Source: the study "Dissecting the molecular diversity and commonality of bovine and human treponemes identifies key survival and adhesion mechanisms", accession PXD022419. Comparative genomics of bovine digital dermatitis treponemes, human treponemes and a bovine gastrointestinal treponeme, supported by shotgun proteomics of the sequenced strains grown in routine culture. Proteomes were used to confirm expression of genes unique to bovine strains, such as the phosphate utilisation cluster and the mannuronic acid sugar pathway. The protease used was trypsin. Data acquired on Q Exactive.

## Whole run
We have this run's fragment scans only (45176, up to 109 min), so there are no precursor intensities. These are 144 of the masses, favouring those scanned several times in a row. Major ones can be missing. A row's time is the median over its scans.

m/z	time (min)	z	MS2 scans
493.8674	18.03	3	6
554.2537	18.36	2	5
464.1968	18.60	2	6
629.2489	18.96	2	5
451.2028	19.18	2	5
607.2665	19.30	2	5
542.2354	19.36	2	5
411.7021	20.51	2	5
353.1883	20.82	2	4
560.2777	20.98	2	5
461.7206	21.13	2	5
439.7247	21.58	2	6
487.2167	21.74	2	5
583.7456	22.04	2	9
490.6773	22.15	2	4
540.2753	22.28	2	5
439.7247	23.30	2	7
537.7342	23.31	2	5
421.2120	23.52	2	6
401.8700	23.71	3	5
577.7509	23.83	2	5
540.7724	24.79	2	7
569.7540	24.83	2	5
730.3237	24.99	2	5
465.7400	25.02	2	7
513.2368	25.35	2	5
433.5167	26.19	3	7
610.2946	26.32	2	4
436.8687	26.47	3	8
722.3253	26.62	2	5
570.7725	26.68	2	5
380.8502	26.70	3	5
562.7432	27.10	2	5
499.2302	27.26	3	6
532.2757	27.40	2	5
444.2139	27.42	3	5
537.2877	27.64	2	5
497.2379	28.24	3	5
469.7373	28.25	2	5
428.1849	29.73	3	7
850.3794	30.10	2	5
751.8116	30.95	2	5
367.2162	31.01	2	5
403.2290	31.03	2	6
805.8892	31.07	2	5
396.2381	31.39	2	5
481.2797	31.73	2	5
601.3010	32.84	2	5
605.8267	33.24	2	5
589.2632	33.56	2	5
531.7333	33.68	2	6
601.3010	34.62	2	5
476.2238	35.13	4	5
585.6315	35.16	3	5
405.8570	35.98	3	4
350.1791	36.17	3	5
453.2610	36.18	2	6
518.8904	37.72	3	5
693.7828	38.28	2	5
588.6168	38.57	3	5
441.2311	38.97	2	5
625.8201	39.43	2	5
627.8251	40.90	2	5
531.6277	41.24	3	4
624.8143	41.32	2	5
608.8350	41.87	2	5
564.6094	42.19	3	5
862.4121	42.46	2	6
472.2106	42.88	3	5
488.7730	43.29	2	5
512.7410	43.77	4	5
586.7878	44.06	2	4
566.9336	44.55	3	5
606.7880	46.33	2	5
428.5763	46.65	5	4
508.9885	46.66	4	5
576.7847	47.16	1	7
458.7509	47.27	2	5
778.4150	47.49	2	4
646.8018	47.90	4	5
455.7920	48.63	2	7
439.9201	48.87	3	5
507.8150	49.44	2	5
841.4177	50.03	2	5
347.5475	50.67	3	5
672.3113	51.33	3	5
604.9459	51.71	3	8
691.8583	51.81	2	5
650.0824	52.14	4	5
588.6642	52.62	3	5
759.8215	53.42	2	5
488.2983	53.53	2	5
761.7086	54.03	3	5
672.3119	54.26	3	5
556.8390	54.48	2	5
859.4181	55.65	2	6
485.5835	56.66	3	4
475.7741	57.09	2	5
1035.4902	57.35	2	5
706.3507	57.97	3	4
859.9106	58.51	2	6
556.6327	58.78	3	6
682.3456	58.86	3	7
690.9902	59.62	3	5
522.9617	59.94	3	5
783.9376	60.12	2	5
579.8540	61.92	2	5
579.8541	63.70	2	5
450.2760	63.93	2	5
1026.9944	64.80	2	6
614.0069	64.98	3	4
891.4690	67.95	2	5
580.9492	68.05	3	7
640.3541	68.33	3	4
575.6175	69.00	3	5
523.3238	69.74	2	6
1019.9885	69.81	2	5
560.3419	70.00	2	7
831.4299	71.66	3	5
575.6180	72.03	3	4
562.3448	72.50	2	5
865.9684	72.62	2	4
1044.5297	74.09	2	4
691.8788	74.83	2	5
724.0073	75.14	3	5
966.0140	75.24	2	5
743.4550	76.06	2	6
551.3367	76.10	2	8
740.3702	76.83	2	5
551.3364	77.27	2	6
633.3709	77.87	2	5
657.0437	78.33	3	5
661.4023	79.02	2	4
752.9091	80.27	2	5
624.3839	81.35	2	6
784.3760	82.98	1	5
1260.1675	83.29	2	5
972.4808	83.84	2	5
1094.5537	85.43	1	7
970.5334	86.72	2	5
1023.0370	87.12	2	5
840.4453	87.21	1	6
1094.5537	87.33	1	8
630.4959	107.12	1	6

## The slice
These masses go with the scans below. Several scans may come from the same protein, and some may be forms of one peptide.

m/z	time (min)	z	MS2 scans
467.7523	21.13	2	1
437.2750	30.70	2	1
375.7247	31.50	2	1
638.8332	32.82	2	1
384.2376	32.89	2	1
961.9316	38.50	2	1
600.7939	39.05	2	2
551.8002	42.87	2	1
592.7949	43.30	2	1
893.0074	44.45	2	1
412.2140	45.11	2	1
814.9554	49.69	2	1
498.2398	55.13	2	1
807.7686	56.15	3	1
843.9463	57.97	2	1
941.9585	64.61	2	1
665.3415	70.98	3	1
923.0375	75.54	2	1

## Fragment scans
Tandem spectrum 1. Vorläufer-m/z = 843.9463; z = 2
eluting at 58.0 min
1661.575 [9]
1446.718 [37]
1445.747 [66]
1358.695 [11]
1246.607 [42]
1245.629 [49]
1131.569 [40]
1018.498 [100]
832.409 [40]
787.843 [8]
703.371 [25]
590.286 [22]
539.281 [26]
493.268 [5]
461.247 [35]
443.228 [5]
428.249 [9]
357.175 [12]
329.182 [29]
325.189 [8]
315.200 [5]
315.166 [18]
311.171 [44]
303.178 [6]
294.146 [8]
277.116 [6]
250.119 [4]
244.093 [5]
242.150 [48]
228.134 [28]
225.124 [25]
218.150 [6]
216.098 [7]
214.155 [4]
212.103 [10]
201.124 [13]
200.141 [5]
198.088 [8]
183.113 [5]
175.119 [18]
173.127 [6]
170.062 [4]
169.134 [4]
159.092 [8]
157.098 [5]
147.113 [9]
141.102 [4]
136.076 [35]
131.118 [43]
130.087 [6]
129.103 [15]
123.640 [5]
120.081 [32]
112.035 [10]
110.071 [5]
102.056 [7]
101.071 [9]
Annotated peaks:
175.119,y1
303.178,y3
461.247,y5
590.286,y6
703.371,y7
832.409,y8
1018.498,y9
1131.569,y10
1245.629,y11
1358.695,y12
1445.747,y13
242.150,b2
329.182,b3
443.228,y5-18
225.124,b2-17
311.171,b3-18
539.281,b5-17
214.155,a2
173.127,SL-28 internal
183.113,SL-18 internal
198.088,QS-18 internal
200.141,LN-28 internal
201.124,SL internal
216.098,QS internal
228.134,LN internal
315.166,SLN internal
428.249,SLNI internal
101.071,Imm-Q
102.056,Imm-E
159.092,Imm-W
Proposed peptides:
- IQSLNIWELEGTGAR (0.99)

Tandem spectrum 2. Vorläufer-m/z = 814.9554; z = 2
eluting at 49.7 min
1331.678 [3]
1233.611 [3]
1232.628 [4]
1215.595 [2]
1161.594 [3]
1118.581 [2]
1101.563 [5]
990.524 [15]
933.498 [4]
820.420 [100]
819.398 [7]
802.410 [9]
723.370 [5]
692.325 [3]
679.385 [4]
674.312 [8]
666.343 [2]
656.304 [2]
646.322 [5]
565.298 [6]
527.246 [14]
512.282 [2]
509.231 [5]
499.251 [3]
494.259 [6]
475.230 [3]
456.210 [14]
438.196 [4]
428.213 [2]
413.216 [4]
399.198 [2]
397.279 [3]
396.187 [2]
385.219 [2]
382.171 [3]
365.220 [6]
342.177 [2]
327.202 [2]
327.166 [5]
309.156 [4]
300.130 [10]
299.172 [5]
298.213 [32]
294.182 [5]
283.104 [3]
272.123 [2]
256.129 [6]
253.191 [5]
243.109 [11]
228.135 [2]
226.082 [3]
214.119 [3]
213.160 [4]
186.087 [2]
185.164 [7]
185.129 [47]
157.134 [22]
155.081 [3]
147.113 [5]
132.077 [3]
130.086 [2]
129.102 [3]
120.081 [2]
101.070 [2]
Annotated peaks:
147.113,y1
294.182,y2
365.220,y3
494.259,y4
565.298,y5
666.343,y6
723.370,y7
820.420,y8
933.498,y9
990.524,y10
1118.581,y11
1232.628,y12
1331.678,y13
185.129,b2
298.213,b3
397.279,b4
129.102,y1-18
130.086,y1-17
802.410,y8-18
1101.563,y11-17
1215.595,y12-17
679.385,b7-17
157.134,a2
155.081,PG internal
185.164,IV-28 internal
186.087,QG internal
213.160,IV internal
214.119,VN internal
243.109,NQ internal
256.129,PGT internal
272.123,AEA internal
299.172,QGI internal
300.130,NQG internal
327.166,PGTA internal
327.202,IVN internal
342.177,VNQ internal
399.198,VNQG internal
413.216,NQGI internal
456.210,PGTAE internal
527.246,PGTAEA internal
101.070,Imm-Q
120.081,Imm-F
Proposed peptides:
- AIIVNQGIPGTAEAFK (0.99)

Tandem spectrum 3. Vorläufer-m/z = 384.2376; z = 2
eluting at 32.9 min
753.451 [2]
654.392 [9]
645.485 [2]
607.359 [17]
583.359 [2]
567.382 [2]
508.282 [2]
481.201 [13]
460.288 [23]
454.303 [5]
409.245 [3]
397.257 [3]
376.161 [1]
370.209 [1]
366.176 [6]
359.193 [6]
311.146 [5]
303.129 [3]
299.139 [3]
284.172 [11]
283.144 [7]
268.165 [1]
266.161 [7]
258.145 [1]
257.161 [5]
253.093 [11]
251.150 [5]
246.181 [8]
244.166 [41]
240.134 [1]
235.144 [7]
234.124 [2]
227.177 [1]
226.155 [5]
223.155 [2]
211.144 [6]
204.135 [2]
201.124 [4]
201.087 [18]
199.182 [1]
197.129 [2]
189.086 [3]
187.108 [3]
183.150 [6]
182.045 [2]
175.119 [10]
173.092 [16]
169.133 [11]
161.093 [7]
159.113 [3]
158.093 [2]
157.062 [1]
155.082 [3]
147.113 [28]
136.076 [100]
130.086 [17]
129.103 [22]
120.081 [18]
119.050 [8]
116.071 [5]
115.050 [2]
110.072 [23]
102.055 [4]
Annotated peaks:
147.113,y1
244.166,y2
454.303,y4
567.382,y5
201.087,b2
129.103,y1-18
130.086,y1-17
226.155,y2-18
173.092,a2
102.055,Imm-E
Proposed peptides:
- AEIPIPK (0.50)
Likely co-fragmented peptide: TSNPVASVLHK, 3+, precursor 384.88. Ions: b2 189.086, y2 284.172, b3 303.129, y3 397.257, y5 583.359, y6 654.392

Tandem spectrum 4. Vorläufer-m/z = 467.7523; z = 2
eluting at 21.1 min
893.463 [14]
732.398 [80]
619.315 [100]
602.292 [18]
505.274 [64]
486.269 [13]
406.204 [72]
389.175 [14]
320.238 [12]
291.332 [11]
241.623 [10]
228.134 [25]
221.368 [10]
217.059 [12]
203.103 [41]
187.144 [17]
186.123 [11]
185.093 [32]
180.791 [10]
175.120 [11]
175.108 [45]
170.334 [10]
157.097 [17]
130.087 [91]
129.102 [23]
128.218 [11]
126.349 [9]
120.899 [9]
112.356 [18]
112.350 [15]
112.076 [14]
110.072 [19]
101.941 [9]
Annotated peaks:
175.120,y1
406.204,y4
505.274,y5
619.315,y6
732.398,y7
203.103,b2
389.175,y4-17
602.292,y6-17
185.093,b2-18
175.108,a2
228.134,IN internal
Proposed peptides:
- TTINVSGSR (0.99)

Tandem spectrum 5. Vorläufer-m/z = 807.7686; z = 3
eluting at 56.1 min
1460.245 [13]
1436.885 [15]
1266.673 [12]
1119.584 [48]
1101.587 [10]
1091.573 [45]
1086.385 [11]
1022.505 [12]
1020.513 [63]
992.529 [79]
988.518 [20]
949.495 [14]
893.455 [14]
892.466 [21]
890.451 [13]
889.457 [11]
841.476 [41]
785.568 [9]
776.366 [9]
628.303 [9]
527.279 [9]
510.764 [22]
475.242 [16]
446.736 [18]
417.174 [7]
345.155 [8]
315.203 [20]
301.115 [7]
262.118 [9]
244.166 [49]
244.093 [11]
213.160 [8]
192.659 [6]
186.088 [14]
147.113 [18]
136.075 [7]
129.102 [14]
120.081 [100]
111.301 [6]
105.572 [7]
Annotated peaks:
147.113,y1
244.166,y2
315.203,y3
841.476,y8
892.466,b8
446.736,b8^2
949.495,b9
475.242,b9^2
1020.513,b10
510.764,b10^2
1119.584,b11
1266.673,b12
129.102,y1-18
1101.587,b11-18
988.518,b19-18^2
992.529,a10
186.088,GQ internal
244.093,NE internal
262.118,FN internal
120.081,Imm-F
Proposed peptides:
- PGQRPQIDGAVFNTVGLNELAPK (0.90)

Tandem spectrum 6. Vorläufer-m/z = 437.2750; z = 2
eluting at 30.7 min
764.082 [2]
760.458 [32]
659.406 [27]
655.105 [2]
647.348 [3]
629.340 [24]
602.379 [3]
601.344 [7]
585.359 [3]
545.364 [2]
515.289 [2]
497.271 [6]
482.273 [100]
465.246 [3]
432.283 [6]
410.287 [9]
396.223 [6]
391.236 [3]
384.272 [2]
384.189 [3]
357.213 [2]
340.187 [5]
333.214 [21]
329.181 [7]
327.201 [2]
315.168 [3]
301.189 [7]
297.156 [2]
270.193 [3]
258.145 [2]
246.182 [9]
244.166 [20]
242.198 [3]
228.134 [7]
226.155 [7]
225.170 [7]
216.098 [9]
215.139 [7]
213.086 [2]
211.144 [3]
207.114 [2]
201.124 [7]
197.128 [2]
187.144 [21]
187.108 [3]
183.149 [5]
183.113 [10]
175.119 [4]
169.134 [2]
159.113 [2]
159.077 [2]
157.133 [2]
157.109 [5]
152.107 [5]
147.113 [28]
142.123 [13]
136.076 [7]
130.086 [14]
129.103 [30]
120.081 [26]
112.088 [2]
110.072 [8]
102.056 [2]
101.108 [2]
Annotated peaks:
147.113,y1
246.182,y2
333.214,y3
432.283,y4
545.364,y5
602.379,y6
659.406,y7
760.458,y8
215.139,b2
329.181,b4
129.103,y1-18
130.086,y1-17
585.359,y6-17
197.128,b2-18
187.144,a2
244.166,a3
301.189,a4
216.098,TGG internal
228.134,GGL internal
327.201,GGLV internal
357.213,GLVS internal
101.108,Imm-K
Proposed peptides:
- ITGGLVSVK (0.99)

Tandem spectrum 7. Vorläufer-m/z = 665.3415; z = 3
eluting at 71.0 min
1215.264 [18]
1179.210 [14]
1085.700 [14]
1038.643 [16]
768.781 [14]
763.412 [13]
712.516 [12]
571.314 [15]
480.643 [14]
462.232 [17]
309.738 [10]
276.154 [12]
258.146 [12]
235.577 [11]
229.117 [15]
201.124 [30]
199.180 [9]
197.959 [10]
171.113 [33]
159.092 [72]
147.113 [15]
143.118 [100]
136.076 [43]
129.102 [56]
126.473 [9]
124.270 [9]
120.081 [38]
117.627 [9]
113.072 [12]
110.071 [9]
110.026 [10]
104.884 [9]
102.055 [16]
Annotated peaks: -
Proposed peptides: none found

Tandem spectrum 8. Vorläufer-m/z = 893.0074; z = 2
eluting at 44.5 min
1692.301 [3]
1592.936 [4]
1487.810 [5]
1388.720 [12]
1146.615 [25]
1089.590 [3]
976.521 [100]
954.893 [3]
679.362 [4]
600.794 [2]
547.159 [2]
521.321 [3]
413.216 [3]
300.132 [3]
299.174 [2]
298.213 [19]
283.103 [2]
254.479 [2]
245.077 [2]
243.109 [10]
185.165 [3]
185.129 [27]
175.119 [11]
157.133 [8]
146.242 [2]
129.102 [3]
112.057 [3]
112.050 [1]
Compared with scan 2, the neutral mass is about 156.10 Da heavier. Shared peaks include scan 2's b2 and b3. Moved by the same mass: that scan's y3 to 521.321 (y4 here), y8 to 976.521 (y9 here), y9 to 1089.590 (y10 here), y10 to 1146.615 (y11 here), y12 to 1388.720 (y13 here).
Annotated peaks:
175.119,y1
521.321,y4
976.521,y9
1089.590,y10
1146.615,y11
1388.720,y13
1487.810,y14
185.129,b2
298.213,b3
157.133,a2
243.109,NQ internal
299.174,QGI internal
300.132,NQG internal
413.216,NQGI internal
Proposed peptides:
- AIIVNQGIPGTAEAFKR (0.99)

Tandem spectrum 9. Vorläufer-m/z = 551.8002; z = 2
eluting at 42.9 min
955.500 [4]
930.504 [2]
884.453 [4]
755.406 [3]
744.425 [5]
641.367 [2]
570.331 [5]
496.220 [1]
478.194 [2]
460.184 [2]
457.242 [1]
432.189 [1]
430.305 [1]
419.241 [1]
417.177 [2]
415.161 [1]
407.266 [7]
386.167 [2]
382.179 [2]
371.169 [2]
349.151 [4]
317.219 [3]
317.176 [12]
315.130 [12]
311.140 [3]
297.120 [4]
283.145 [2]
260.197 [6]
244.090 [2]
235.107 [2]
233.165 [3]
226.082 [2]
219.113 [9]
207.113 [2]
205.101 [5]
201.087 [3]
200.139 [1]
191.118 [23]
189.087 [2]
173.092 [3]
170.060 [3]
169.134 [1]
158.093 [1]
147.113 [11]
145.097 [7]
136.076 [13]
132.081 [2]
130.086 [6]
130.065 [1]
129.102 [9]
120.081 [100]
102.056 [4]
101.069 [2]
Annotated peaks:
147.113,y1
260.197,y2
317.219,y3
430.305,y4
744.425,y7
930.504,y8
173.092,b2
129.102,y1-18
130.086,y1-17
457.242,y8-17^2
145.097,a2
101.069,Imm-Q
102.056,Imm-E
Proposed peptides:
- TAWGEQIGLK (0.90)
Likely co-fragmented peptide: FAENAYFIK, 2+, precursor 551.78. Ions: b2 219.113, y3 407.266, y4 570.331, y5 641.367, y6 755.406, y7 884.453

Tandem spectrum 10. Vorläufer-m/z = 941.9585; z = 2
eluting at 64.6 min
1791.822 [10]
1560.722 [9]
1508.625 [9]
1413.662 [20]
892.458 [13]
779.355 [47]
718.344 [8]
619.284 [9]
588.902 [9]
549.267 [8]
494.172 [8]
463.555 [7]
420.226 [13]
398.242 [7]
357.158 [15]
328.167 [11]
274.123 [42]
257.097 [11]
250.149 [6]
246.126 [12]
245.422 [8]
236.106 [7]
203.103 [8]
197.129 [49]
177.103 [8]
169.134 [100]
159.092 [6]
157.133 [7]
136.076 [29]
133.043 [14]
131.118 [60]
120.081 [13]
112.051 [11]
Annotated peaks:
420.226,y3
549.267,y4
779.355,y6
892.458,y7
1413.662,y12
274.123,b2
246.126,a2
328.167,PVM internal
357.158,C(cam)PV internal
120.081,Imm-F
133.043,Imm-C(cam)
159.092,Imm-W
Proposed peptides:
- LC(cam)PVMSGFVITEESWK (0.90)

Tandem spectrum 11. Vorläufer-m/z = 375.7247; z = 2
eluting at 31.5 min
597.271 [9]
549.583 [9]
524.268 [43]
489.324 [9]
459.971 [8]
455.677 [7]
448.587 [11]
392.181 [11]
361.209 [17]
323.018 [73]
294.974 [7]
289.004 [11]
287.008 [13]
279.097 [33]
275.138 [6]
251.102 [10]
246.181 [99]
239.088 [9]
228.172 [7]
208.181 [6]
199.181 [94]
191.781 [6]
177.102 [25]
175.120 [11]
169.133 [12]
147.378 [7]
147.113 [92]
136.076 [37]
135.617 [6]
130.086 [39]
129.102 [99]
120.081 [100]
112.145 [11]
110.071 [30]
Annotated peaks: -
Proposed peptides: no confident match

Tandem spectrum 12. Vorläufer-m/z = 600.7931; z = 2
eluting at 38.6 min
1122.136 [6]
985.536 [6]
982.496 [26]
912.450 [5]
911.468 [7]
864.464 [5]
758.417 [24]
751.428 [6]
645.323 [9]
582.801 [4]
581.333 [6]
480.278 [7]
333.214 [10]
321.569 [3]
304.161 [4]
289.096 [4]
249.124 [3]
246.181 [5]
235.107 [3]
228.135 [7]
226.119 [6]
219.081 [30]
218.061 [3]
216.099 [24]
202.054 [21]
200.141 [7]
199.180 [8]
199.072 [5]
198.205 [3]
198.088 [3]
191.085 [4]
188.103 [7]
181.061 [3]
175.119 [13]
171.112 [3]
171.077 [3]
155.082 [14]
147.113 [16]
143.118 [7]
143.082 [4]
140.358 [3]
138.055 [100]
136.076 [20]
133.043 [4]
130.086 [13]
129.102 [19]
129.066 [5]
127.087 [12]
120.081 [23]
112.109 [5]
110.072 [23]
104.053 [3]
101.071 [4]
Annotated peaks:
147.113,y1
246.181,y2
333.214,y3
480.278,y4
581.333,y5
751.428,y7
911.468,y8
982.496,y9
219.081,b2
129.102,y1-18
130.086,y1-17
155.082,b2-64
226.119,b3-64
191.085,a2
289.096,AC(cam)G internal
104.053,Imm-M
120.081,Imm-F
133.043,Imm-C(cam)
Proposed peptides:
- AM(ox)AC(cam)GLTFSVK (0.99)

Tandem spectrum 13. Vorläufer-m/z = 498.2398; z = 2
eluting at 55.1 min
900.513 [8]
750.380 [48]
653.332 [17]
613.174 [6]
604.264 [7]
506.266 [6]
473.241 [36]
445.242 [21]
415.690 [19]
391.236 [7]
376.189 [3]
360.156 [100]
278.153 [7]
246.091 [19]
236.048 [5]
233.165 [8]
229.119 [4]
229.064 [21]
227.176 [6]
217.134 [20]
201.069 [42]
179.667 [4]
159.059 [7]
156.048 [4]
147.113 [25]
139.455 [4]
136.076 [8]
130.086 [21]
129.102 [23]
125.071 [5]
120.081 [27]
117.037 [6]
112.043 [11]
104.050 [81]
Annotated peaks:
147.113,y1
278.153,y2
391.236,y3
506.266,y4
653.332,y5
750.380,y6
246.091,b2
129.102,y1-18
130.086,y1-17
229.064,b2-17
229.119,DL internal
360.156,PFD internal
376.189,FDL internal
473.241,PFDL internal
104.050,Imm-M
120.081,Imm-F
Proposed peptides:
- MNPFDLMK (0.99)

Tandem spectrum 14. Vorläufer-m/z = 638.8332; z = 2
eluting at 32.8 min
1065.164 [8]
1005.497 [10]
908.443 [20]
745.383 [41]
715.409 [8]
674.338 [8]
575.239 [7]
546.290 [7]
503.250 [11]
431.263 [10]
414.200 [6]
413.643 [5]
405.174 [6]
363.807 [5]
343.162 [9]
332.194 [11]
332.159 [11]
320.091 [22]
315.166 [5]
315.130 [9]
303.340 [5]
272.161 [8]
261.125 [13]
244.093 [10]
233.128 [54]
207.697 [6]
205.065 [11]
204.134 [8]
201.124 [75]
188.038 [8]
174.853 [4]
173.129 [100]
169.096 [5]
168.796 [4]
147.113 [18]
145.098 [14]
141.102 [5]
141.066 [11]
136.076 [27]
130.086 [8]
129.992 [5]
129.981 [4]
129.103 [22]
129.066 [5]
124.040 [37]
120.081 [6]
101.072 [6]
Annotated peaks:
147.113,y1
204.134,y2
332.194,y4
244.093,b2
343.162,b3
129.103,y1-18
130.086,y1-17
101.072,a1
315.166,a3
Proposed peptides:
- QDVIM(ox)QTIAGGK (0.80)

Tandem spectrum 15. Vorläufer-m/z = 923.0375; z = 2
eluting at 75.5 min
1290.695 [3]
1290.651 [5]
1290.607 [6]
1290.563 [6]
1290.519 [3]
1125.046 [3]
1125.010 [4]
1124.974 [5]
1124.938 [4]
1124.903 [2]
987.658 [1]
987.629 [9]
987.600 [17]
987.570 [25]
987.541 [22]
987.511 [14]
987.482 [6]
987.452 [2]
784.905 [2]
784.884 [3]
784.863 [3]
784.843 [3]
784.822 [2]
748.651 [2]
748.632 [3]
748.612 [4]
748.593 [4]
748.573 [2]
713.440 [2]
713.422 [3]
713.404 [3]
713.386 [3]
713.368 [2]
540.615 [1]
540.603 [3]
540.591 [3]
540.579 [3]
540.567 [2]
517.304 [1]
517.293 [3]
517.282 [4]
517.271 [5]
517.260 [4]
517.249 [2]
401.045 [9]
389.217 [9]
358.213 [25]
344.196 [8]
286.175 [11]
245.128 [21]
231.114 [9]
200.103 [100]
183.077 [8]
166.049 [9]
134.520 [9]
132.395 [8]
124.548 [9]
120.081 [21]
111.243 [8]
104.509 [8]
Annotated peaks:
389.217,y3
517.271,y4
987.570,y8
200.103,b2
183.077,b2-17
286.175,TLA internal
358.213,IPF internal
120.081,Imm-F
Proposed peptides:
- AQIFTLAIPFLIQNQK (0.90)

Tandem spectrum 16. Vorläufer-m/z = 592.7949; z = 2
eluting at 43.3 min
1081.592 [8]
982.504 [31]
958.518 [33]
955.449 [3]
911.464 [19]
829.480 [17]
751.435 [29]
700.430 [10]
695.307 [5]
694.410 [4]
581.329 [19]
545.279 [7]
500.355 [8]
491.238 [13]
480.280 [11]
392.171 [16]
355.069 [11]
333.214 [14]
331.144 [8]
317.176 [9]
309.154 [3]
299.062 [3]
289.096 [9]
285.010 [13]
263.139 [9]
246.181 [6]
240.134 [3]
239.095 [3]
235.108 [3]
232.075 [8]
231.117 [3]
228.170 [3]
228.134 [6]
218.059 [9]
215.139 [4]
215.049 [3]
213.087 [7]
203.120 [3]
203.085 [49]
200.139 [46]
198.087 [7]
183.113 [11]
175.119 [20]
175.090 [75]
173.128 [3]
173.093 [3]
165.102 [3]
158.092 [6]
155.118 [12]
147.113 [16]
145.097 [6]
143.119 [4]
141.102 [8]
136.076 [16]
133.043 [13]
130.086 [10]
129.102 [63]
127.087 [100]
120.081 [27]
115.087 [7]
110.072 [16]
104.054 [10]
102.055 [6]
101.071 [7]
Relative to scan 12, the neutral mass is about 16.00 Da lighter. The peaks in common include scan 12's y1, y2, y3, y4, y5, y7, y8 and y9. Shifted by that mass: that scan's b2 to 203.085.
Annotated peaks:
147.113,y1
246.181,y2
333.214,y3
480.280,y4
581.329,y5
694.410,y6
751.435,y7
911.464,y8
982.504,y9
203.085,b2
129.102,y1-18
130.086,y1-17
228.170,y2-18
175.090,a2
289.096,AC(cam)G internal
331.144,C(cam)GL internal
104.054,Imm-M
120.081,Imm-F
133.043,Imm-C(cam)
Proposed peptides:
- AMAC(cam)GLTFSVK (0.99)

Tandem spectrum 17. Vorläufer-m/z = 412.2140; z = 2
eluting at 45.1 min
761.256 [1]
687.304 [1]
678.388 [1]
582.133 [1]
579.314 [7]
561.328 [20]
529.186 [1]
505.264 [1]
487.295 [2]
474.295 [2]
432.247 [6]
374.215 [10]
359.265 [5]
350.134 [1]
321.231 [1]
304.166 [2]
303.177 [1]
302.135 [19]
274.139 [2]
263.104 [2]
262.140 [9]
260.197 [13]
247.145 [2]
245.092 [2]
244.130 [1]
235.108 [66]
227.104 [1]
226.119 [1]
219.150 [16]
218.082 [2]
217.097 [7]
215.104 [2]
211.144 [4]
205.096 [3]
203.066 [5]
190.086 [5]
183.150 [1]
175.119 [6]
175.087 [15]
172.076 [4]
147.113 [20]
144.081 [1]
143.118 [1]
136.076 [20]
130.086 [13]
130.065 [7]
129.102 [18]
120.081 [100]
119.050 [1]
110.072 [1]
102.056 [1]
Annotated peaks:
147.113,y1
260.197,y2
359.265,y3
474.295,y4
561.328,y5
263.104,b2
350.134,b3
129.102,y1-18
130.086,y1-17
245.092,b2-18
235.108,a2
203.066,SD internal
215.104,DV internal
302.135,SDV internal
120.081,Imm-F
Proposed peptides:
- DFSDVLK (0.95)

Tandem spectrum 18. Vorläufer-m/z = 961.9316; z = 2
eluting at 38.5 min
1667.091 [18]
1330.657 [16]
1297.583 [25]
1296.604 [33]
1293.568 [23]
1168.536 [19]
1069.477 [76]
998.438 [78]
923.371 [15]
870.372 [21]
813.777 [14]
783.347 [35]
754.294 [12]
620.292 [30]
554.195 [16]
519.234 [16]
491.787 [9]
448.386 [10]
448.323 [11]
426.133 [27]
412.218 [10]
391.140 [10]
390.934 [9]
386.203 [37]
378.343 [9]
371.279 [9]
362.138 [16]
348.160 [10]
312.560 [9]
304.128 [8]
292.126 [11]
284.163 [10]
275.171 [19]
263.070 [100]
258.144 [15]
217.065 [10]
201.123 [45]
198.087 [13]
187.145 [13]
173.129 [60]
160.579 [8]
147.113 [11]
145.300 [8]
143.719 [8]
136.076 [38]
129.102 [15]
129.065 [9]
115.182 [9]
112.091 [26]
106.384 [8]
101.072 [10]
Annotated peaks: -
Proposed peptides: no reliable match
Several fragments fit a peptide of similar m/z: TVM(ox)DYGAVAGASYTDEQK, 2+, precursor 961.43. Ions: y1 147.113, b2 201.123, y2 275.171, b3 348.160, y5 620.292, y6 783.347, y9 998.438, y10 1069.477, y13 1296.604

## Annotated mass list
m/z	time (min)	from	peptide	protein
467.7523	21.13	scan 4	TTINVSGSR	Fe-hydrogenase (S6A1L8)
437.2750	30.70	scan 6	ITGGLVSVK	Dicarboxylate transporter periplasmic dicarboxylate-binding protein (S6A2L2)
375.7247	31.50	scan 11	not assigned	-
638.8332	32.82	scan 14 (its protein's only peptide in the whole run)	QDVIM(ox)QTIAGGK (uncertain)	Simple sugar transport system ATP-binding protein (A0A1I3JII9), if the peptide is right (rests on one peptide)
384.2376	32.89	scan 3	AEIPIPK (uncertain)	Fe-hydrogenase (S6A1L8), if the peptide is right
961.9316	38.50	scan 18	not assigned	-
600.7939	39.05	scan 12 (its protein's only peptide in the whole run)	AM(ox)AC(cam)GLTFSVK	Sodium:proton antiporter (A0A0B7GRR7) (rests on one peptide)
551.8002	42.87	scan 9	TAWGEQIGLK	Fe-hydrogenase (S6A1L8)
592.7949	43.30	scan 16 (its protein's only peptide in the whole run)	AMAC(cam)GLTFSVK	Sodium:proton antiporter (A0A0B7GRR7) (rests on one peptide)
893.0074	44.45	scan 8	AIIVNQGIPGTAEAFKR	DUF3798 domain-containing protein (A0AA87NW78)
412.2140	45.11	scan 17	DFSDVLK	Dicarboxylate transporter periplasmic dicarboxylate-binding protein (S6A2L2)
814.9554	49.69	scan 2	AIIVNQGIPGTAEAFK	DUF3798 domain-containing protein (A0AA87NW78)
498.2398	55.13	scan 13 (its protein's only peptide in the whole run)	MNPFDLMK	Nucleoid-associated protein TPE_2722 (S6A997) (rests on one peptide)
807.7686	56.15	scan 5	PGQRPQIDGAVFNTVGLNELAPK	Dicarboxylate transporter periplasmic dicarboxylate-binding protein (S6A2L2)
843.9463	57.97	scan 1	IQSLNIWELEGTGAR	Fe-hydrogenase (S6A1L8)
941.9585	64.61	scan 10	LC(cam)PVMSGFVITEESWK	Dicarboxylate transporter periplasmic dicarboxylate-binding protein (S6A2L2)
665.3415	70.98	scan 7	not assigned	-
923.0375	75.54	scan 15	AQIFTLAIPFLIQNQK	Dicarboxylate transporter periplasmic dicarboxylate-binding protein (S6A2L2)

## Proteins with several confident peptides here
- Scans 1, 4 and 9: 3 peptides of Fe-hydrogenase (TPE_2309, S6A1L8, Treponema pedis). These scans cover residues 158-181 and 233-242 of its 598 residues. Scan 3 may belong here too.
- Scans 2 and 8: 2 peptides of DUF3798 domain-containing protein (HMPREF9195_00036, A0AA87NW78, Treponema medium). These scans cover residues 112-128 of its 418 residues.
- Scans 5, 6, 10, 15 and 17: 5 peptides of Dicarboxylate transporter periplasmic dicarboxylate-binding protein (TPE_0280, S6A2L2, Treponema pedis). These scans cover residues 52-60, 82-120, 180-186 and 237-252 of its 342 residues.